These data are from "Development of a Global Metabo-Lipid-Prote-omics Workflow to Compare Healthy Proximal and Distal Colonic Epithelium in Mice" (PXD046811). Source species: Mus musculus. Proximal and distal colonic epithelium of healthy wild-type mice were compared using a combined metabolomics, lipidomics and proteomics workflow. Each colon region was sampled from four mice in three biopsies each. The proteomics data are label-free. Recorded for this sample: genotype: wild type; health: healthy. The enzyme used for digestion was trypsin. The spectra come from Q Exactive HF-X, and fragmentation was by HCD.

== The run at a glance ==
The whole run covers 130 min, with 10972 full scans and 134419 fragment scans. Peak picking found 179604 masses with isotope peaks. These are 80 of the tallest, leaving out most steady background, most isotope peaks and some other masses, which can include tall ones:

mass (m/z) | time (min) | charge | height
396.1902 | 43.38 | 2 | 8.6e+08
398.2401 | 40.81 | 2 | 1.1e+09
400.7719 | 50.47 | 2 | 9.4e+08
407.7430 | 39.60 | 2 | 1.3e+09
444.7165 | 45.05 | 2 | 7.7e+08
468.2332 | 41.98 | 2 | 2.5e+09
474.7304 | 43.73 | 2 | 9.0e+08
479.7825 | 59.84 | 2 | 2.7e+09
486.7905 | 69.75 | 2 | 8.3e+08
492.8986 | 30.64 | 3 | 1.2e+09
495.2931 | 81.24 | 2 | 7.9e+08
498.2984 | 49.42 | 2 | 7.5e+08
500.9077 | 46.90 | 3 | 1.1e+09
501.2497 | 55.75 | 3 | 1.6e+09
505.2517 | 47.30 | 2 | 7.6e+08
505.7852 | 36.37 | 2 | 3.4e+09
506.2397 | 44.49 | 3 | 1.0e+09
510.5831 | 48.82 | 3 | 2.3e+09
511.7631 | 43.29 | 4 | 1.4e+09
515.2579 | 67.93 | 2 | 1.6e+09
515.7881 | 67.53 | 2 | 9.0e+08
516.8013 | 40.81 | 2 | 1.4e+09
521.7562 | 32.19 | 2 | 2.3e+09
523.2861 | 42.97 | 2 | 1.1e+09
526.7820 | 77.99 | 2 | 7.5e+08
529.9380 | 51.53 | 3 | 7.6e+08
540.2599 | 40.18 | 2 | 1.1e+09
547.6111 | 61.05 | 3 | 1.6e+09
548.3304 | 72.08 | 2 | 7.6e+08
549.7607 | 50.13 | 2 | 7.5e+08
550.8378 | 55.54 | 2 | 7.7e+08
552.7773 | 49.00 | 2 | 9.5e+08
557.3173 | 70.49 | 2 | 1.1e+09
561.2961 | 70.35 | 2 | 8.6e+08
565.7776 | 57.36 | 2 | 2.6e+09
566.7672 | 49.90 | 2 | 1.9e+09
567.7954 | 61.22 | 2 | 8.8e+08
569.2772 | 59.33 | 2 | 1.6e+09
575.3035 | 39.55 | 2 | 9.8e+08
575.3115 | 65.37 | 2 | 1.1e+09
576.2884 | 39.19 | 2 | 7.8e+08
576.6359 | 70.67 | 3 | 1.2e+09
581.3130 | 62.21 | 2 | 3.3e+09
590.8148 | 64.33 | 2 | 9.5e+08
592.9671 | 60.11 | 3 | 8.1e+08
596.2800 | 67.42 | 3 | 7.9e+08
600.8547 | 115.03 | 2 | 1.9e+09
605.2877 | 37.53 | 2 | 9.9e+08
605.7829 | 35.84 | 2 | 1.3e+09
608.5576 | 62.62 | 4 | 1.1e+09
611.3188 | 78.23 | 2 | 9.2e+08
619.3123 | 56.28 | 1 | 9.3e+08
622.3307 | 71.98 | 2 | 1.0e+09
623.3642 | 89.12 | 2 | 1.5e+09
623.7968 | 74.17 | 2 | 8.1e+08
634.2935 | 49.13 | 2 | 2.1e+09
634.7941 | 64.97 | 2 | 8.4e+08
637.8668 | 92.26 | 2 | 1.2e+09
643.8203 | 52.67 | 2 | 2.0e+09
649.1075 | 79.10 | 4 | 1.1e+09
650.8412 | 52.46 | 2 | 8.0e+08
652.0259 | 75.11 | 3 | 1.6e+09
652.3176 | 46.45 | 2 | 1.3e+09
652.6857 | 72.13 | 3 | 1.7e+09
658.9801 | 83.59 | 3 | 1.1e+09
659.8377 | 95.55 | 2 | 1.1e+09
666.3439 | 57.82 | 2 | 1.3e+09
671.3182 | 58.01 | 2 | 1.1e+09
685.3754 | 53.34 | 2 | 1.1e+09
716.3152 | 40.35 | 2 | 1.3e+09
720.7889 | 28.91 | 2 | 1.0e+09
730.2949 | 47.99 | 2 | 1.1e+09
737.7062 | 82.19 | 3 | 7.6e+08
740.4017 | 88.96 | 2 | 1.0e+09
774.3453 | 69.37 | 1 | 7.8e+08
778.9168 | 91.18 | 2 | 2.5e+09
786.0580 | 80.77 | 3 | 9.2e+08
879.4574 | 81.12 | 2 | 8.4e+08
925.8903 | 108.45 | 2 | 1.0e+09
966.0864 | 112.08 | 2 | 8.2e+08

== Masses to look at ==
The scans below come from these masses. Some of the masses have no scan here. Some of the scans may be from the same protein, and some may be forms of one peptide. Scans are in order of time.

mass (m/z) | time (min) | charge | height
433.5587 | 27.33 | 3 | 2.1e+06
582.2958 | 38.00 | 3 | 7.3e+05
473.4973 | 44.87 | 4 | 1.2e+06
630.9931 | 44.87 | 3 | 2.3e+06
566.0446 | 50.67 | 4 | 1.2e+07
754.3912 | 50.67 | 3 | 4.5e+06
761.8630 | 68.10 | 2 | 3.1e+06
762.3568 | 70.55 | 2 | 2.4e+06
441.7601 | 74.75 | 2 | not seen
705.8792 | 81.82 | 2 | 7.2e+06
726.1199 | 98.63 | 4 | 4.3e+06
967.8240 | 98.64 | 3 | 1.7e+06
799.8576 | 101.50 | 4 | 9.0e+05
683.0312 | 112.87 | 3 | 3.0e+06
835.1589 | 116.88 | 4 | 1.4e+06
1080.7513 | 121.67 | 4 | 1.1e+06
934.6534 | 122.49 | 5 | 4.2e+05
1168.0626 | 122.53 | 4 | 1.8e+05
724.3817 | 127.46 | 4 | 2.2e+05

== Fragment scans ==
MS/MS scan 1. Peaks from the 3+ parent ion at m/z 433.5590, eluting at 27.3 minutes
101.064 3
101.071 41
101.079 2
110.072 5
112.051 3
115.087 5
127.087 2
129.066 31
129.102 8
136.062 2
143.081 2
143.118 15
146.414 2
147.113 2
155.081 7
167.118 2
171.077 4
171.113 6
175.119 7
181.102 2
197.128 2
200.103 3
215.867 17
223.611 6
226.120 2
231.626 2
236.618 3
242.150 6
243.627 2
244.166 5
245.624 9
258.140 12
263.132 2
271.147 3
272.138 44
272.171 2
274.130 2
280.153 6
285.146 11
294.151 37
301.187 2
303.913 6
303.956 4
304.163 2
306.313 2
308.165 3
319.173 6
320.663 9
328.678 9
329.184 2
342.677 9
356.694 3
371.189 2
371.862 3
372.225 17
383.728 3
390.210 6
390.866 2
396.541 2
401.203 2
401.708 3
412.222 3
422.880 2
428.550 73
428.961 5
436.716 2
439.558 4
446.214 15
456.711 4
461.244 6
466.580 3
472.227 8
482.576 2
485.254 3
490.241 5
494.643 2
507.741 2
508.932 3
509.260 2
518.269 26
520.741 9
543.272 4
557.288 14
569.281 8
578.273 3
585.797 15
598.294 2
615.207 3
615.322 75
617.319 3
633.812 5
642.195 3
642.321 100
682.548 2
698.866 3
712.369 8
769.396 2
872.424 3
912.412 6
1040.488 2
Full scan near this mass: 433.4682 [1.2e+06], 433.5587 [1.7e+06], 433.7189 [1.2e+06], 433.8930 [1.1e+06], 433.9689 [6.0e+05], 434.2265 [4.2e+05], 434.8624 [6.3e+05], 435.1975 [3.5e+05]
Proposed peptide: GPHTPPPPGAAGSR (secure)
Protein: Protein Noxp20 (Fam114a1, Q9D281)
Assigned peaks:
- y7, 615.322
- b6++, 294.151
- y6, 518.269
- b6-H2O++, 285.146
- b5++, 245.624
- b7++, 342.677
- b5-H2O, 472.227
- b6-H2O, 569.281
- y8, 712.369
- b2, 155.081
- y1, 175.119
- y3, 319.173
- y4, 390.210
- y5, 461.244
- H immonium, 110.072
- b5, 490.241
- internal GAA, 200.103
- y7++, 308.165
- y8++, 356.694
- b5-H2O++, 236.618
- a2, 127.087
- y7-NH3, 598.294
- internal PGA, 226.120
- b3-H2O, 274.130

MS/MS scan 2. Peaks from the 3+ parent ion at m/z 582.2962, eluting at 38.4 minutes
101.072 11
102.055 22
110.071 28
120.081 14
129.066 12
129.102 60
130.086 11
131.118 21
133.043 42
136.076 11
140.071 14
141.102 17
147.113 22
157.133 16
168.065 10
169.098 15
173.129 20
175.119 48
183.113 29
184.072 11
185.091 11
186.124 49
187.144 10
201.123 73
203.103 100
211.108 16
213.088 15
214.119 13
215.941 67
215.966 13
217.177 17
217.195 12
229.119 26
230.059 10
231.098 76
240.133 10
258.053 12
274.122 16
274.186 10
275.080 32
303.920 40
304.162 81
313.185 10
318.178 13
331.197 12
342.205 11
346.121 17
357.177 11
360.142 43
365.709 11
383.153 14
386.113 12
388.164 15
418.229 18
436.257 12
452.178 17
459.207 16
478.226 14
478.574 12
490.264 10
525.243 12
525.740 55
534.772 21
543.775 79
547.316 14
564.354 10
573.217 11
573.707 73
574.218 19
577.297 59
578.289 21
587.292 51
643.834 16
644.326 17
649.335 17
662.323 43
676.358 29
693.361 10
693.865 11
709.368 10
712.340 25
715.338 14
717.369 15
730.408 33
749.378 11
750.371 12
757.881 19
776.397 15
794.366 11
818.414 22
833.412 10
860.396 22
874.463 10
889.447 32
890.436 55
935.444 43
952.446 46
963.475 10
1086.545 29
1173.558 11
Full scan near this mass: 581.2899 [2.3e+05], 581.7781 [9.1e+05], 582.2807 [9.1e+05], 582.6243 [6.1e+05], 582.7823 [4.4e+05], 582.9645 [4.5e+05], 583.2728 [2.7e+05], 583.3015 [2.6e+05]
Proposed peptide: TEEVLSPDGSPSKSPSK (probable)
Protein: Gamma-adducin (Add3, Q9QYB5)
Assigned peaks:
- a2, 203.103
- y11++, 543.775
- b2, 231.098
- y1-H2O, 129.102
- y12++, 587.292
- b3, 360.142
- y7, 730.408
- y11, 1086.545
- E immonium, 102.055
- y1, 147.113
- y11-H2O++, 534.772
- y12-H2O++, 578.289
- y15++, 757.881
- y4, 418.229
- y13++, 643.834
- b4, 459.207
- b2-H2O, 213.088
- y3, 331.197
- y1-NH3, 130.086
- y14++ iso1, 693.865
- y15-NH3++, 749.378
- internal EVL, 342.205
- y7++, 365.709
- y14++, 693.361
- y9, 874.463
- y3-H2O, 313.185

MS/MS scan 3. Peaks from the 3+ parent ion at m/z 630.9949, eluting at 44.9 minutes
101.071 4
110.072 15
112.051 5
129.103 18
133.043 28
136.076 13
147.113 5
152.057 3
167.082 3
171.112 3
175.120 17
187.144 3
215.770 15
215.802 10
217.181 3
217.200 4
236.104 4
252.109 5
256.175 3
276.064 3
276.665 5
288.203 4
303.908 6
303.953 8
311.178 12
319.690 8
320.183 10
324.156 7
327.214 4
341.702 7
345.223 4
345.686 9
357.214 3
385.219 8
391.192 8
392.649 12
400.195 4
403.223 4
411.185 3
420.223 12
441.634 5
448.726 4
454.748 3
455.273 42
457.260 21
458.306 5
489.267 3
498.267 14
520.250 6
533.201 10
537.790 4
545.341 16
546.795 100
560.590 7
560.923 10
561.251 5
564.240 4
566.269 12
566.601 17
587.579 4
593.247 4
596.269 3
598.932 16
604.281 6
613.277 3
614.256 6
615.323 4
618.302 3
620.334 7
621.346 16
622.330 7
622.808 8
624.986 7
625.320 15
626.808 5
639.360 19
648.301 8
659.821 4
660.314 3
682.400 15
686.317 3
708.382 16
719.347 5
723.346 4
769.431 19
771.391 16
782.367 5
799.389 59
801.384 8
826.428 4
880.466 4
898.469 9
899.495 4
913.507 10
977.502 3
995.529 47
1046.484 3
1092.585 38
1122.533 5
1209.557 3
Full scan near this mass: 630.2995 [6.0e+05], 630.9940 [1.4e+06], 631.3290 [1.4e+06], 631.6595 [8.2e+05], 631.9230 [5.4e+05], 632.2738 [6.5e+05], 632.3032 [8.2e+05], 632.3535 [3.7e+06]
Proposed peptide: RVAQPSC[Carbamidomethyl]PPESHSLGLR (secure)
Protein: Specifically androgen-regulated gene protein (Sarg, Q8BI29)
Assigned peaks:
- y10++, 546.795
- b7, 799.389
- y9, 995.529
- b4, 455.273
- y10, 1092.585
- C(cam) immonium, 133.043
- b6, 639.360
- y7, 769.431
- y1, 175.120
- a7, 771.391
- b6-H2O, 621.346
- y5, 545.341
- p-NH3+++, 625.320
- y6, 682.400
- H immonium, 110.072
- y9++, 498.267
- b6-H2O++, 311.178
- b6++, 320.183
- y8, 898.469
- b7-H2O++, 391.192
- y7++, 385.219
- p-H2O+++, 624.986
- internal PPE, 324.156
- y6++, 341.702
- b6-NH3, 622.330
- b5++, 276.665
- y11++, 626.808
- b7-NH3, 782.367
- y4, 458.306
- b10, 1122.533
- y3, 345.223
- b8++, 448.726
- Q immonium, 101.071
- b7++, 400.195
- y2, 288.203
- b3, 327.214
- y10-H2O++, 537.790
- y8-H2O, 880.466
- b2, 256.175
- y11-NH3++, 618.302
- internal VA, 171.112
- internal PPES, 411.185
- b11, 1209.557
- y9-H2O, 977.502
- y9-H2O++, 489.267

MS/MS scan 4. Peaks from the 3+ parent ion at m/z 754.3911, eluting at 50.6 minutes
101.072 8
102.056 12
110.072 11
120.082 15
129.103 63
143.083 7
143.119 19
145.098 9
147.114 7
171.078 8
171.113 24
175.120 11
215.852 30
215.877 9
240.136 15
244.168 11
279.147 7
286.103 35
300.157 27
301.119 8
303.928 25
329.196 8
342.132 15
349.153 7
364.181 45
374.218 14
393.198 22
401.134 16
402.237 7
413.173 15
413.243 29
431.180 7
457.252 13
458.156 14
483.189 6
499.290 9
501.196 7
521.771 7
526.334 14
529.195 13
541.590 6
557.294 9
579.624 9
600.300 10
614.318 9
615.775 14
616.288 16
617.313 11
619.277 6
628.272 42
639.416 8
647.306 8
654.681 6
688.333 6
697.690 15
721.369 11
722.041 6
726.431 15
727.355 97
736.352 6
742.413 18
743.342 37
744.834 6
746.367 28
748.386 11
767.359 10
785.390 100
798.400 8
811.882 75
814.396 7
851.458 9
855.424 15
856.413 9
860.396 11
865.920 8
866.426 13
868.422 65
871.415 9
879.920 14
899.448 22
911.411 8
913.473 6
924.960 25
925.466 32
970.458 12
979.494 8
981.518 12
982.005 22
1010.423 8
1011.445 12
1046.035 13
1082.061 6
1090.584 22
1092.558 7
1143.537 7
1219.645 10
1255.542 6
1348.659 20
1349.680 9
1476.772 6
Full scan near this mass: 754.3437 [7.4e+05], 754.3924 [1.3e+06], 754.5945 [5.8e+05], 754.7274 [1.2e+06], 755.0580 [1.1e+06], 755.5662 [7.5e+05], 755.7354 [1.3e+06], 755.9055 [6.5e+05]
Proposed peptide: VAELILHGQEEEKPAQDQAR (secure)
Protein: Protein Noxp20 (Fam114a1, Q9D281)
Assigned peaks:
- y7, 785.390
- y14++, 811.882
- y15++, 868.422
- y13++, 743.342
- y16++ iso1, 925.466
- b4, 413.243
- b3, 300.157
- y16++, 924.960
- b2, 171.113
- b10, 1090.584
- y7++, 393.198
- b12, 1348.659
- a2, 143.119
- y18+++, 697.690
- y3, 374.218
- b5, 526.334
- y8++, 457.252
- y18++, 1046.035
- y17++, 981.518
- E immonium, 102.056
- y19+++, 721.369
- H immonium, 110.072
- p-H2O+++, 748.386
- y1, 175.120
- b11, 1219.645
- b6, 639.416
- Q immonium, 101.072
- y9++, 521.771
- y6, 688.333
- y8, 913.473
- b13, 1476.772

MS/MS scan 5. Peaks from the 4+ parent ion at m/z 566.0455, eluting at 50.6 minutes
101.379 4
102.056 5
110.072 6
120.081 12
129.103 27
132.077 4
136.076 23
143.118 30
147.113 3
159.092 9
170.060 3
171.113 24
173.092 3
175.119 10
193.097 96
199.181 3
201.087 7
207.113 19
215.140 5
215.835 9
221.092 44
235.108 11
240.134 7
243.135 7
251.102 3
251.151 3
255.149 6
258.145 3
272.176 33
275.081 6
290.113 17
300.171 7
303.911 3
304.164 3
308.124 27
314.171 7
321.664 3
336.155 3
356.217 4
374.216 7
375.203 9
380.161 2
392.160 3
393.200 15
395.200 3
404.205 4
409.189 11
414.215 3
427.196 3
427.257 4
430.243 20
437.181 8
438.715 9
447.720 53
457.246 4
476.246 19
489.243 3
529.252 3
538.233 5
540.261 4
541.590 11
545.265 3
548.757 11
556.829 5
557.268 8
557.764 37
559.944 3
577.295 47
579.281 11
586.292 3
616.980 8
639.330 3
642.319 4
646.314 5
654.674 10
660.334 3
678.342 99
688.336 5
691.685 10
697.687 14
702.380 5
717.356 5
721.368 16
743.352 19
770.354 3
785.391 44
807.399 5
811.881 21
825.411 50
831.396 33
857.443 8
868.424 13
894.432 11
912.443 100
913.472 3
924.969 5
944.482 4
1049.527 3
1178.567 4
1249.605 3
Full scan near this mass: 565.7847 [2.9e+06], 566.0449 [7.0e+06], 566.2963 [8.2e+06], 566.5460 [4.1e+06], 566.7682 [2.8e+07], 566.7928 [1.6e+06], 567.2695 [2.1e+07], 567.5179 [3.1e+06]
Same neutral mass as scan 4, in a different charge state and at about the same time. The peaks in common include that scan's y7++, y8++, y13++, y14++, y15++, y16++, y18+++ and y19+++.
Proposed peptide: VAELILHGQEEEKPAQDQAR (secure)
Protein: Protein Noxp20 (Fam114a1, Q9D281)
Assigned peaks:
- y7, 785.391
- a2, 143.118
- b2, 171.113
- y14++, 811.881
- y13++, 743.352
- y19+++, 721.368
- y7++, 393.200
- y18+++, 697.687
- y15++, 868.424
- y14+++, 541.590
- y15+++, 579.281
- y1, 175.119
- y17+++, 654.674
- y16+++, 616.980
- internal AEL, 314.171
- y3, 374.216
- H immonium, 110.072
- y6, 688.336
- y16++, 924.969
- E immonium, 102.056
- y8++, 457.246
- internal ELI, 356.217
- b17++, 944.482
- internal AELI, 427.257
- y4, 489.243
- y10++, 586.292
Probable second peptide in the scan: GYSFTTTAER (2+), giving b2 221.092, y2 304.164, b3 308.124, y4 476.246, y5 577.295, y6 678.342, y7 825.411, y8 912.443

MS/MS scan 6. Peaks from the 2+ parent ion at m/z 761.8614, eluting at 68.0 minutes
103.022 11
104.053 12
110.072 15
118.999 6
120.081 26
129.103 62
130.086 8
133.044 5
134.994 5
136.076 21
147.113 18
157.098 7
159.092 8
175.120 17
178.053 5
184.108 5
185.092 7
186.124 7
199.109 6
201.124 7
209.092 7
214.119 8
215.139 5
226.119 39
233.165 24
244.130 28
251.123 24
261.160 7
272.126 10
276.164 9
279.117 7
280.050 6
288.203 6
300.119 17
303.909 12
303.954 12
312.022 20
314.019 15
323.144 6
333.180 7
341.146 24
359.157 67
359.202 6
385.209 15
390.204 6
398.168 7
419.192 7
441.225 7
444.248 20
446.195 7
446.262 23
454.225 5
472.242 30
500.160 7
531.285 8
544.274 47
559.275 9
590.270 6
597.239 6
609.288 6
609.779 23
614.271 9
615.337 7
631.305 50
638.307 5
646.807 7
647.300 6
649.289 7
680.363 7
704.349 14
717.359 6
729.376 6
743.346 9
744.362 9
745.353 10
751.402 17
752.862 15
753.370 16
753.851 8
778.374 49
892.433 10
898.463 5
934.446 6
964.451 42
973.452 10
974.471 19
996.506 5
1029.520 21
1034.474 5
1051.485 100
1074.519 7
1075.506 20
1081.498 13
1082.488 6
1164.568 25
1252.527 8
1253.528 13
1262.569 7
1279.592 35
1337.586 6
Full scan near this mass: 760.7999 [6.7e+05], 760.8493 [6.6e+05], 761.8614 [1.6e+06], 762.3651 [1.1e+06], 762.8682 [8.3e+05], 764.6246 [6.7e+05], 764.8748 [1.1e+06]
Proposed peptide: DKDISWFSPNGEK (secure)
Protein: Neural cell adhesion molecule 1 (Ncam1, P13595)
Assigned peaks:
- y9, 1051.485
- b3, 359.157
- y1-H2O, 129.103
- y6, 631.305
- y7, 778.374
- y5, 544.274
- y8, 964.451
- b2-H2O, 226.119
- y11, 1279.592
- b4, 472.242
- b2, 244.130
- F immonium, 120.081
- y10, 1164.568
- b3-H2O, 341.146
- a4, 444.248
- y1, 147.113
- p-H2O++ iso1, 753.370
- p-H2O++, 752.862
- y12++, 704.349
- b6, 745.353
- b5, 559.275
- y1-NH3, 130.086
- W immonium, 159.092
- internal SP-CO, 157.098
- y3, 333.180
- internal PNGE, 398.168
- y11-NH3, 1262.569
- internal SP, 185.092
- internal IS, 201.124
- a6, 717.359
- b4-H2O, 454.225

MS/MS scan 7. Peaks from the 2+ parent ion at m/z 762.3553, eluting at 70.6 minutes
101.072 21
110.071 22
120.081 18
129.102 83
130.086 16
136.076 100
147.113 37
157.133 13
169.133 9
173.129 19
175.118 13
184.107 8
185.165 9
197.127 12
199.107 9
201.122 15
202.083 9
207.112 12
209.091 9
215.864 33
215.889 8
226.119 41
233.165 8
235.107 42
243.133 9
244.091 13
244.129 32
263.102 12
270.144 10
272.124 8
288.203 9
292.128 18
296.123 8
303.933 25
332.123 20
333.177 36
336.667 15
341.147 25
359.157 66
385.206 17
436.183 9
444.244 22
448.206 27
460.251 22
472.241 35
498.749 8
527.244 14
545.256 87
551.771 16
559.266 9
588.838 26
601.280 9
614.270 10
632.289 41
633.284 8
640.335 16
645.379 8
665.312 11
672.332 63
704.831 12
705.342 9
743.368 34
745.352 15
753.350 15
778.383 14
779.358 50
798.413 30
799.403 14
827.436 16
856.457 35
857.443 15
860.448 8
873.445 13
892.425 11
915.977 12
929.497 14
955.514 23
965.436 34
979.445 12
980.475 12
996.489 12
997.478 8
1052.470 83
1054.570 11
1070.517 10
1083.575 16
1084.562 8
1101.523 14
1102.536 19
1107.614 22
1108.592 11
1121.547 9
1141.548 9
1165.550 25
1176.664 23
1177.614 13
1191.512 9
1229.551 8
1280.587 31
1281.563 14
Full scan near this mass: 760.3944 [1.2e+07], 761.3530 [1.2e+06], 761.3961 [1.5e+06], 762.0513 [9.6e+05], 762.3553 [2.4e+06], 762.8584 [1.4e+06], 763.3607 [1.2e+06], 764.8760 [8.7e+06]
Relative to scan 6, the neutral mass is about 0.99 Da heavier. Recurring here: that scan's b2, b3, b4, b6, y1 and y3. Moved by the same mass: scan 6's y5 to 545.256, y6 to 632.289, y7 to 779.358, y8 to 965.436, y9 to 1052.470.
Proposed peptide: DKDISWFSPN[Deamidated]GEK (secure)
Protein: Neural cell adhesion molecule 1 (Ncam1, P13595)
Assigned peaks:
- y5, 545.256
- y9, 1052.470
- y1-H2O, 129.102
- b3, 359.157
- y7, 779.358
- b2-H2O, 226.119
- y6, 632.289
- y1, 147.113
- y3, 333.177
- b4, 472.241
- y8, 965.436
- b2, 244.129
- y11, 1280.587
- y4, 448.206
- y10, 1165.550
- b3-H2O, 341.147
- a4, 444.244
- F immonium, 120.081
- y1-NH3, 130.086
- p-H2O++, 753.350
- b6, 745.352
- y5-H2O, 527.244
- b8, 979.445
- b7, 892.425

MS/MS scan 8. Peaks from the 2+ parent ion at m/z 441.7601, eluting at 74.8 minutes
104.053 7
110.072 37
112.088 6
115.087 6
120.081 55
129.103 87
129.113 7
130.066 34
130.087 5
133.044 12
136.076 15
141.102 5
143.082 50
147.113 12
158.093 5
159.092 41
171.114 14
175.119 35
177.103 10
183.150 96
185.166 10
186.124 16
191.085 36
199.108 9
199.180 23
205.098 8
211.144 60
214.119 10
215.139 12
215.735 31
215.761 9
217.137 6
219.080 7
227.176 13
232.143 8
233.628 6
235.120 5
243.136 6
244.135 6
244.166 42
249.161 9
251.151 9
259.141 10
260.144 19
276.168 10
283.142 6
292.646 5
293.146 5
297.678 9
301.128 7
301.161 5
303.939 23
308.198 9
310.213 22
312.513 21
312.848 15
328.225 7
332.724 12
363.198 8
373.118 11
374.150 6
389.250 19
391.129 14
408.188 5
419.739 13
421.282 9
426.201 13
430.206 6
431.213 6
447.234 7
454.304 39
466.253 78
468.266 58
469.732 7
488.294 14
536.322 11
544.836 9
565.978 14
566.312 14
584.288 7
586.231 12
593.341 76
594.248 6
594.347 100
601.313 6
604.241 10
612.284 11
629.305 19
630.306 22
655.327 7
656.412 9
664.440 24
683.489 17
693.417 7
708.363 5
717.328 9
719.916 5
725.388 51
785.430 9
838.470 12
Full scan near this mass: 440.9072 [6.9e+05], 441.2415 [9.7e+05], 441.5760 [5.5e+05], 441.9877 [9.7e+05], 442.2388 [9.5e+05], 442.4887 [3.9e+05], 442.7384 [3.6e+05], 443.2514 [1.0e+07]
Proposed peptide: SMPIPIPK (outside chance)
Protein: Specifically androgen-regulated gene protein (Sarg, Q8BI29), if the peptide is right
Assigned peaks:
- y1-H2O, 129.103
- y2, 244.166
- y4, 454.304
- a2, 191.085
- y6, 664.440
- y1, 147.113
- y6++, 332.724
- b2, 219.080
- M immonium, 104.053
- y1-NH3, 130.087
Probable second peptide in the scan: KDAQWVGFITR (3+), giving y1 175.119, y2 276.168, y3 389.250, y4 536.322, y5 593.341, b5 629.305

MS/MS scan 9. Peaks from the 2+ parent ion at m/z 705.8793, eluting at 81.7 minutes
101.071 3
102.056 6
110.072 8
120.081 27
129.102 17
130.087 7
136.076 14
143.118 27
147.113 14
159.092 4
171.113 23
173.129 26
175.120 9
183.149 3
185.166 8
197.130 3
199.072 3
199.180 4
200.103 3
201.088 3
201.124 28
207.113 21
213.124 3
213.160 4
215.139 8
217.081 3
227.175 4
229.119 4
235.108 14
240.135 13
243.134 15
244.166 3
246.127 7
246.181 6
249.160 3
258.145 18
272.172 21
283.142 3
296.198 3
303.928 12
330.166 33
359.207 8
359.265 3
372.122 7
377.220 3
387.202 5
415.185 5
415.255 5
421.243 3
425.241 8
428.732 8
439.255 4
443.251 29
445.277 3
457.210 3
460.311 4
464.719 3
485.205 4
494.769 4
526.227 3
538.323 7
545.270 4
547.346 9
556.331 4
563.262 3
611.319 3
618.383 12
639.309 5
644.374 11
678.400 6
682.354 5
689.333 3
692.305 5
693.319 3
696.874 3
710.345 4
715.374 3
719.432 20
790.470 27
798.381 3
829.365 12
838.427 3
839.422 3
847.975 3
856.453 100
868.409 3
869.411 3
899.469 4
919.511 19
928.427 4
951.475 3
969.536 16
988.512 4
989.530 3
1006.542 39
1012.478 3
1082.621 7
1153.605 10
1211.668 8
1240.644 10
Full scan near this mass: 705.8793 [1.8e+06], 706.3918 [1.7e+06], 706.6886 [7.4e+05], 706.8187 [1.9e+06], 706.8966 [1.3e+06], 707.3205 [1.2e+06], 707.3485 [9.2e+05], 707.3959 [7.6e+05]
Proposed peptide: GLSFSEATASTLVK (secure)
Protein: Gamma-adducin (Add3, Q9QYB5)
Assigned peaks:
- y10, 1006.542
- F immonium, 120.081
- a2, 143.118
- y8, 790.470
- b2, 171.113
- y7, 719.432
- y9, 919.511
- b3, 258.145
- y1-H2O, 129.102
- y1, 147.113
- b3-H2O, 240.135
- y6, 618.383
- y12, 1240.644
- y11, 1153.605
- y5, 547.346
- y1-NH3, 130.087
- E immonium, 102.056
- y2, 246.181
- b4-H2O, 387.202
- y10-H2O++, 494.769
- y4, 460.311
- y3, 359.265
- p-H2O++, 696.874
Probable second peptide in the scan: TVELLPDGAANLAK (2+), giving b2 201.124, b3 330.166, b4 443.251, y4 445.277, b5 556.331, y7 644.374, y9 856.453, y10 969.536, y11 1082.621, y12 1211.668

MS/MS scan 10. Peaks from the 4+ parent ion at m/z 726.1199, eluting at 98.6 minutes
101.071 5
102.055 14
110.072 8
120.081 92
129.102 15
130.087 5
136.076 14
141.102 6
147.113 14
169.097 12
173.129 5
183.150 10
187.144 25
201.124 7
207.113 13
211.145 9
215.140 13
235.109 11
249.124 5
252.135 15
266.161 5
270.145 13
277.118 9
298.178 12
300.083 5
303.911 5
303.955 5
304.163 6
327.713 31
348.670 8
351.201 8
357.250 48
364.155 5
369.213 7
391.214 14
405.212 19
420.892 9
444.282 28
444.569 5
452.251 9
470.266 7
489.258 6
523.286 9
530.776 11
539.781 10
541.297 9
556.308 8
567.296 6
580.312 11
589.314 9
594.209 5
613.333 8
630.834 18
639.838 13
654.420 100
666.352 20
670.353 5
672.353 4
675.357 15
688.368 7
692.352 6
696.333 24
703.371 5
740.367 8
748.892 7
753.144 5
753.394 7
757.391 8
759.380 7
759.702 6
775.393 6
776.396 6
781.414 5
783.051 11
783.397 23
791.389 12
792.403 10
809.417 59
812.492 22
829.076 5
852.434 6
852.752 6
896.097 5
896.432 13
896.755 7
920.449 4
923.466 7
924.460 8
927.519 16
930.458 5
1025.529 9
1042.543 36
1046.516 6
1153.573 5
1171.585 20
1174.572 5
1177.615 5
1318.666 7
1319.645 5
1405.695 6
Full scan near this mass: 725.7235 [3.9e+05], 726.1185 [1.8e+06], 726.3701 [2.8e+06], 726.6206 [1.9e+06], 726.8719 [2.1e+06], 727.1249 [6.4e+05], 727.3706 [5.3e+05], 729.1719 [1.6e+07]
Proposed peptide: HKSDVEIPATVTAFSFEDDSAPLSPLK (secure)
Protein: Gamma-adducin (Add3, Q9QYB5)
Assigned peaks:
- y6, 654.420
- F immonium, 120.081
- b7, 809.417
- y3, 357.250
- y10, 1042.543
- y6++, 327.713
- y4, 444.282
- b6, 696.333
- b15-H2O++, 783.397
- y8, 812.492
- b13-H2O++, 666.352
- y11, 1171.585
- b7++, 405.212
- b12-H2O++, 630.834
- y9, 927.519
- internal PAT-H2O, 252.135
- b13++, 675.357
- y1-H2O, 129.102
- E immonium, 102.055
- y1, 147.113
- internal PAT, 270.145
- b12++, 639.838
- internal FS-CO, 207.113
- internal PLS, 298.178
- internal PA, 169.097
- b10-H2O++, 530.776
- b11-H2O++, 580.312
- internal FS, 235.109
- b15++, 792.403
- internal IP-CO, 183.150
- b10++, 539.781
- internal FE, 277.118
- internal PATVTA, 541.297
- b11++, 589.314
- internal IP, 211.145
- H immonium, 110.072
- b6++, 348.670
- b14++, 748.892
- internal PATV, 369.213
- internal TV, 201.124
- y12, 1318.666
- b9++, 489.258
- y13, 1405.695
- internal PA-CO, 141.102
- b17++, 930.458
- y1-NH3, 130.087
- internal FE-CO, 249.124
- b2, 266.161
- internal TV-CO, 173.129
- y11-H2O, 1153.573
- b11, 1177.615

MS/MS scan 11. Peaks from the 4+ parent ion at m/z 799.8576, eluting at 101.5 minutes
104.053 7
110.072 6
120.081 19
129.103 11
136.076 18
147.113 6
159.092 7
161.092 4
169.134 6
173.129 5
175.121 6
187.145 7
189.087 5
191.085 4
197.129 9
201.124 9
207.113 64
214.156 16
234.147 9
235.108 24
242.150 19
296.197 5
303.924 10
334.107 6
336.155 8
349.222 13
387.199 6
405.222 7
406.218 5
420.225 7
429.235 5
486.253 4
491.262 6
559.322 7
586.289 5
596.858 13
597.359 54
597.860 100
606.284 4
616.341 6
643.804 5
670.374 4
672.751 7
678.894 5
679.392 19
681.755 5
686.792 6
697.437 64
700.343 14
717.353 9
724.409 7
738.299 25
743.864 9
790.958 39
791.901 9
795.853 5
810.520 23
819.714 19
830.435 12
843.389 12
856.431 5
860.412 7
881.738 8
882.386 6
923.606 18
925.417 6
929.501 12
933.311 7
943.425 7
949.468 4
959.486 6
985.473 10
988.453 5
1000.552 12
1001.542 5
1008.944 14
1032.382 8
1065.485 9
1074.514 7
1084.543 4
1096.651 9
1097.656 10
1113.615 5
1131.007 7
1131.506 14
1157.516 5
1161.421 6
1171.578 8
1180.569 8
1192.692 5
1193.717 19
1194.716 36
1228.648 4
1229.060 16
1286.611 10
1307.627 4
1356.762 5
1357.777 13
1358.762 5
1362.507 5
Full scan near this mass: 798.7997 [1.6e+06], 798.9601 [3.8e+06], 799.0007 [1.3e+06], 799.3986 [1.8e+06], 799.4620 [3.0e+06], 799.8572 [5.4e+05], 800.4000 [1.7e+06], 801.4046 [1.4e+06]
Proposed peptide: SFTSMDAPVMIMNGKDEMHDVEDELAQR (secure)
Protein: Gamma-adducin (Add3, Q9QYB5)
Assigned peaks:
- a2, 207.113
- b2, 235.108
- y21+++, 819.714
- F immonium, 120.081
- y21++, 1229.060
- y17++, 1008.944
- y19++ iso1, 1131.506
- y22+++, 843.389
- y18++, 1065.485
- y23+++, 881.738
- b3, 336.155
- y9, 1074.514
- y16++, 943.425
- M immonium, 104.053
- y19++, 1131.007
- y7, 860.412
- internal SMD, 334.107
- H immonium, 110.072
- y1, 175.121
- y8, 959.486
- y5, 616.341
- y24+++, 925.417
- y10++, 606.284

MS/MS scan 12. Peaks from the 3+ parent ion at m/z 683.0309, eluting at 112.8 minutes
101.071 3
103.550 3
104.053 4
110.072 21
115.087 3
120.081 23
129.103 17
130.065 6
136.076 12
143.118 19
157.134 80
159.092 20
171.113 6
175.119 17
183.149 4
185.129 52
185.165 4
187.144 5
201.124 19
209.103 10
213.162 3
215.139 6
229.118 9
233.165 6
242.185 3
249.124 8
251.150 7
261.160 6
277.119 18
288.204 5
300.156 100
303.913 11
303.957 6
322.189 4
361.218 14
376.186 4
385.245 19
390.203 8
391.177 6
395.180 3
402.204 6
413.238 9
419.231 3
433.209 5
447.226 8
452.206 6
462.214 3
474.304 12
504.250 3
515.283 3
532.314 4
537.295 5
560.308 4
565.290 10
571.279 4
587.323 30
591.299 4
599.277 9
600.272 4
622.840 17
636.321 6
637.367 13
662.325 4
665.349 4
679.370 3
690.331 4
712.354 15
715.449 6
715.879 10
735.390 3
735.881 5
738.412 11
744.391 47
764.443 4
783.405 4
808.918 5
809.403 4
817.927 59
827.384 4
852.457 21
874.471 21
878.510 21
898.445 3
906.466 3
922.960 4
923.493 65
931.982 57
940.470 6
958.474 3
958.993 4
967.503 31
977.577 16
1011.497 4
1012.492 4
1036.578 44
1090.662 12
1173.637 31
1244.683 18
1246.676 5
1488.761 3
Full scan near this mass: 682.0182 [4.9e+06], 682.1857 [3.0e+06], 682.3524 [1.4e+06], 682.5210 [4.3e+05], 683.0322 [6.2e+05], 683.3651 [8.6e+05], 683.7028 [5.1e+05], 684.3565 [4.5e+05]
Proposed peptide: LADLFGWAHLANTYISVR (secure)
Protein: Gamma-adducin (Add3, Q9QYB5)
Assigned peaks:
- b3, 300.156
- a2, 157.134
- y8, 923.493
- y14++, 817.927
- y16++, 931.982
- b2, 185.129
- y13++, 744.391
- y9, 1036.578
- y17++, 967.503
- y10, 1173.637
- y10++, 587.323
- F immonium, 120.081
- y7, 852.457
- H immonium, 110.072
- y15++, 874.471
- W immonium, 159.092
- internal IS, 201.124
- a4, 385.245
- y11, 1244.683
- y11++, 622.840
- y1, 175.119
- y3, 361.218
- y5, 637.367
- y4, 474.304
- Y immonium, 136.076
- y6, 738.412
- internal AH, 209.103
- y12++, 715.879
- b4, 413.238
- internal DL, 229.118
- internal ADLF, 447.226
- internal HL, 251.150
- internal FGW, 391.177
- internal GWAH, 452.206
- internal LF, 261.160
- internal LF-CO, 233.165
- y14-H2O++, 808.918
- internal DLFG, 433.209
- y13-NH3++, 735.881
- b9 iso1, 1012.492
- a5, 532.314
- b9, 1011.497
- b5, 560.308
- internal AHL, 322.189
- internal DLF, 376.186
- y14-NH3++, 809.403
- y17-NH3++, 958.993
- y8-NH3, 906.466
- internal FGWA, 462.214
- y13-H2O++, 735.390
- internal WAH, 395.180
Probable second peptide in the scan: FEIVYNLLSLR (2+), giving b2 277.119, y2 288.204, b3 390.203, y6 715.449, y7 878.510, y8 977.577, y9 1090.662

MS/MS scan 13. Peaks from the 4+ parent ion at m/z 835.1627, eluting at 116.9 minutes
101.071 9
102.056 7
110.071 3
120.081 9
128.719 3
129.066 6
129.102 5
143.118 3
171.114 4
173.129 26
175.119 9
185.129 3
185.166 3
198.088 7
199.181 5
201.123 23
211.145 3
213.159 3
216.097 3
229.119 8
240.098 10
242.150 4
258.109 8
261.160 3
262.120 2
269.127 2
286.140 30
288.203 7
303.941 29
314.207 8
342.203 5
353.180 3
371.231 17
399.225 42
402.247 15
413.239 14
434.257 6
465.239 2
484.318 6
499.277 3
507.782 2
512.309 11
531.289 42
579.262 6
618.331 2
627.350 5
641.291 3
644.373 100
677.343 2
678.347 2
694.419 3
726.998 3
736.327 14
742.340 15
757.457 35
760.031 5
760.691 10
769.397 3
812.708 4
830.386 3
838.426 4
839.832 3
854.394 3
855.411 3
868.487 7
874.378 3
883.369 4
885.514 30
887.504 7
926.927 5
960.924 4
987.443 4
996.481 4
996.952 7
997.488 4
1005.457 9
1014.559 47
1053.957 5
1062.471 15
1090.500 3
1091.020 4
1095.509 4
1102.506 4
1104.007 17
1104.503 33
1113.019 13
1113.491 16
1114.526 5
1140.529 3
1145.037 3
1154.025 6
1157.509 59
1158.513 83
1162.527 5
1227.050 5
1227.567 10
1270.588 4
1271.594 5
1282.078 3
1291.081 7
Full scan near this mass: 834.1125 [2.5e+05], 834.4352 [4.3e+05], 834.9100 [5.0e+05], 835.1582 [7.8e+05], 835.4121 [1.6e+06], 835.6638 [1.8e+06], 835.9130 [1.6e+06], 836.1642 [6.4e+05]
Proposed peptide: SIIFEEHMDKINSC[Carbamidomethyl]FSANTVEQIIENLR (secure)
Protein: 3-hydroxyisobutyryl-CoA hydrolase, mitochondrial (Hibch, Q8QZS1)
Assigned peaks:
- y5, 644.373
- y8, 1014.559
- y4, 531.289
- y6, 757.457
- b19-NH3++, 1104.503
- y7, 885.514
- a2, 173.129
- b2, 201.123
- b19-H2O++, 1104.007
- b19+++, 742.340
- b18++, 1062.471
- y3, 402.247
- internal EQ-H2O, 240.098
- y1, 175.119
- b17++, 1005.457
- F immonium, 120.081
- Q immonium, 101.071
- internal VE, 229.119
- internal EQ, 258.109
- b3, 314.207
- b17-NH3++, 996.952
- y7-NH3, 868.487
- b22++, 1291.081
- internal NT-H2O, 198.088
- E immonium, 102.056
- y2, 288.203
- y7-H2O++, 434.257
- b20-NH3++, 1154.025
- b21++, 1227.050
- b18-NH3++, 1053.957
- b20++, 1162.527
- y5-NH3, 627.350
- b16-H2O++, 960.924
- internal QI, 242.150
- b22-H2O++, 1282.078
- internal NT, 216.097
- H immonium, 110.071
- internal IF, 261.160
- y8++, 507.782

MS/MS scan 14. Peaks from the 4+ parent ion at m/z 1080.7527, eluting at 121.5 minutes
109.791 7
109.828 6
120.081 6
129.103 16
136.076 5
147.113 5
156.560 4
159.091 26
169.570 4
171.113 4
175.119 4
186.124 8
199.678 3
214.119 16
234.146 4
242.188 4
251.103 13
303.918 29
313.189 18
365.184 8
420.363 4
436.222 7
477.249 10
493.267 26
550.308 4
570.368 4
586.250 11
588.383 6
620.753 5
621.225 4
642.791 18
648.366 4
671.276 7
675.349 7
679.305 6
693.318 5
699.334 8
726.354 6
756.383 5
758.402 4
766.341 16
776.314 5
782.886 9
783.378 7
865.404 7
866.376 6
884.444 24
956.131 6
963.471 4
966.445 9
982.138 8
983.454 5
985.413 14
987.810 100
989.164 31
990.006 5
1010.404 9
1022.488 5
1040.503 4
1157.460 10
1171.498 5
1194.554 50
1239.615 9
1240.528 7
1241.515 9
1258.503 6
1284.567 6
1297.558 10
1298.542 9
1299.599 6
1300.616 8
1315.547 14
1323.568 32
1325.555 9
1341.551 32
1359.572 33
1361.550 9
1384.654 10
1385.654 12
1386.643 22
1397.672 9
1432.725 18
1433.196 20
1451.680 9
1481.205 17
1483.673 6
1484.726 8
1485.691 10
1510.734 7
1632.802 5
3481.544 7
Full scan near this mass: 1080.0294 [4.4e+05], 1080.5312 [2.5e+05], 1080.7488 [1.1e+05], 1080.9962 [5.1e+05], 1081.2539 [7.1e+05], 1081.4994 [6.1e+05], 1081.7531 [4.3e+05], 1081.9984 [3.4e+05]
Proposed peptide: DYWTYHGSFTTPPC[Carbamidomethyl]EEC[Carbamidomethyl]IVWLLLKEPMTVSSDQMAK (probable)
Protein: Carbonic anhydrase 3 (Ca3, P16015)
Assigned peaks:
- y25+++, 987.810
- y11, 1194.554
- b11, 1359.572
- y12, 1323.568
- b11-H2O, 1341.551
- W immonium, 159.091
- y25++, 1481.205
- y7, 766.341
- y1-H2O, 129.103
- a2, 251.103
- b9, 1157.460
- y4, 477.249
- y9, 966.445
- y21++, 1239.615
- b8, 1010.404
- y14++, 782.886
- y13, 1451.680
- b11-H2O++, 671.276
- y8, 865.404
- b10-H2O, 1240.528
- F immonium, 120.081
- y13++, 726.354
- b10, 1258.503
- y6, 679.305
- b10-H2O++, 620.753
- Y immonium, 136.076
- y1, 147.113

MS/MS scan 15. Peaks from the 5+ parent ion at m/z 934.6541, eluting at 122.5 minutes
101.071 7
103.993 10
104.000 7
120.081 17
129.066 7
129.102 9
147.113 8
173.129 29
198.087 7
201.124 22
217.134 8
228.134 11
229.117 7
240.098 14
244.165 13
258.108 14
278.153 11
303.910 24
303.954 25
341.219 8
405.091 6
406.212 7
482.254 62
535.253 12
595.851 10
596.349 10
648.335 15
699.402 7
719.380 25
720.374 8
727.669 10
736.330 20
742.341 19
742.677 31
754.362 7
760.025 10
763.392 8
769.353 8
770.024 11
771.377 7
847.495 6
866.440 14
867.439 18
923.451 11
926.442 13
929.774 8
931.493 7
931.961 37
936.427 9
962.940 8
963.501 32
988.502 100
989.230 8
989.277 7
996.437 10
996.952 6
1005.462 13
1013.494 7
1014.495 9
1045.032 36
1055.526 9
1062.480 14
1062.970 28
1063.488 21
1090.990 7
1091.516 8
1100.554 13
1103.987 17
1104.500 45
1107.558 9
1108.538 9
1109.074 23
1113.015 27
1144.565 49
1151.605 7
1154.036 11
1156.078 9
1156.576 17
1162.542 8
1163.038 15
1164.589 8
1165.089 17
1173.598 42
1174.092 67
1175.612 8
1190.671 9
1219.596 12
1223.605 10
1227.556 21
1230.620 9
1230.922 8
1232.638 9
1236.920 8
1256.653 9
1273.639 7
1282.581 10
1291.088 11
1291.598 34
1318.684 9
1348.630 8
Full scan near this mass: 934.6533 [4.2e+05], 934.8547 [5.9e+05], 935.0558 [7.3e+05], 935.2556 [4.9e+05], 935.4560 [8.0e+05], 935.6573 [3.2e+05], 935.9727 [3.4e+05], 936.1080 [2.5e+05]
Compared with scan 13, this peptide measures about 1331.61 Da heavier. The peaks in common include scan 13's b2, b17++, b18++, b19+++, b20++ and b22++. Shifted by that mass, divided by the ion's charge: scan 13's y8++ to 1173.598 (y20++ here).
Proposed peptide: SIIFEEHMDKINSC[Carbamidomethyl]FSANTVEQIIENLRQDGSPFAIEQMK (probable)
Protein: 3-hydroxyisobutyryl-CoA hydrolase, mitochondrial (Hibch, Q8QZS1)
Assigned peaks:
- y17++, 988.502
- y20++ iso1, 1174.092
- y8++, 482.254
- b19-NH3++, 1104.500
- y20++, 1173.598
- y16++, 931.961
- y18++, 1045.032
- y8, 963.501
- b19+++ iso1, 742.677
- a2, 173.129
- b19++, 1113.015
- y6, 719.380
- y19++, 1109.074
- b2, 201.124
- b19+++, 742.341
- y15++, 867.439
- F immonium, 120.081
- b19-H2O++, 1103.987
- y20-NH3++, 1165.089
- b20++ iso1, 1163.038
- y5, 648.335
- y7, 866.440
- internal EQ-H2O, 240.098
- internal EQ, 258.108
- b18++, 1062.480
- b17++, 1005.462
- y19-NH3++, 1100.554
- y4, 535.253
- internal IN, 228.134
- b22++, 1291.088
- y2, 278.153
- y16-NH3++, 923.451
- b20-NH3++, 1154.036
- b22-NH3++, 1282.581
- y10, 1107.558
- y1-H2O, 129.102
- b20++, 1162.542
- y1, 147.113
- y20-H2O++, 1164.589
- internal VE, 229.117
- y3, 406.212
- Q immonium, 101.071
- y22++, 1273.639
- b17-NH3++, 996.952

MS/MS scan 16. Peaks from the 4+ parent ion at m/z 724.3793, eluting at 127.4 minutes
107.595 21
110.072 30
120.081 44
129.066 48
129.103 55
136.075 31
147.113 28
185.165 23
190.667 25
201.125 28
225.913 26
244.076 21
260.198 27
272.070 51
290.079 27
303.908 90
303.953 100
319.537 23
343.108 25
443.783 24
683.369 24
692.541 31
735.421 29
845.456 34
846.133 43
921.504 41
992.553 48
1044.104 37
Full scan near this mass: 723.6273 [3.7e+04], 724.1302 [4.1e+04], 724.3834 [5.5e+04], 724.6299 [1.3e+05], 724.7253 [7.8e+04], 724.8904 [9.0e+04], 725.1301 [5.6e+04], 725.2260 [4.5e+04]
Proposed peptide: unassigned

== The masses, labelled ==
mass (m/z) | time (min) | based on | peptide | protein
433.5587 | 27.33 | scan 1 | GPHTPPPPGAAGSR | Fam114a1
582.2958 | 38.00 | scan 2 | TEEVLSPDGSPSKSPSK | Add3
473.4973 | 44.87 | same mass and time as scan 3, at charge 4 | RVAQPSC[Carbamidomethyl]PPESHSLGLR | Sarg
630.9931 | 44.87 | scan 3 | RVAQPSC[Carbamidomethyl]PPESHSLGLR | Sarg
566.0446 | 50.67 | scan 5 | VAELILHGQEEEKPAQDQAR | Fam114a1
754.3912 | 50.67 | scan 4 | VAELILHGQEEEKPAQDQAR | Fam114a1
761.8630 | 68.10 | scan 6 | DKDISWFSPNGEK | Ncam1
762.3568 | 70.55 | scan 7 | DKDISWFSPN[Deamidated]GEK | Ncam1
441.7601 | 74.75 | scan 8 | SMPIPIPK (only a guess) | Sarg, if the peptide is right
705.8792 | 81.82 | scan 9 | GLSFSEATASTLVK | Add3
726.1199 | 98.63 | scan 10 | HKSDVEIPATVTAFSFEDDSAPLSPLK | Add3
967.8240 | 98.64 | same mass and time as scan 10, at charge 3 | HKSDVEIPATVTAFSFEDDSAPLSPLK | Add3
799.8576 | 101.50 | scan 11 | SFTSMDAPVMIMNGKDEMHDVEDELAQR | Add3
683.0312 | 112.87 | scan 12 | LADLFGWAHLANTYISVR | Add3
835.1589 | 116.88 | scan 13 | SIIFEEHMDKINSC[Carbamidomethyl]FSANTVEQIIENLR | Hibch
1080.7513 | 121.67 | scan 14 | DYWTYHGSFTTPPC[Carbamidomethyl]EEC[Carbamidomethyl]IVWLLLKEPMTVSSDQMAK | Ca3
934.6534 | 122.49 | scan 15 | SIIFEEHMDKINSC[Carbamidomethyl]FSANTVEQIIENLRQDGSPFAIEQMK | Hibch
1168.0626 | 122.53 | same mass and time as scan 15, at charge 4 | SIIFEEHMDKINSC[Carbamidomethyl]FSANTVEQIIENLRQDGSPFAIEQMK | Hibch
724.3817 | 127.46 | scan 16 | unlabelled | -

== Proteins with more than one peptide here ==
- Scans 1, 4 and 5: 2 peptides of Protein Noxp20 (Fam114a1, Q9D281). These scans cover residues 194-207 and 466-485 of its 569 residues.
- Scans 2, 9, 10, 11 and 12: 5 peptides of Gamma-adducin (Add3, Q9QYB5). These scans cover residues 147-164, 178-191, 400-426, 618-645 and 668-684 of its 706 residues.
- Scans 13 and 15: 2 peptides of 3-hydroxyisobutyryl-CoA hydrolase, mitochondrial (Hibch, Q8QZS1). These scans cover residues 257-296 of its 385 residues.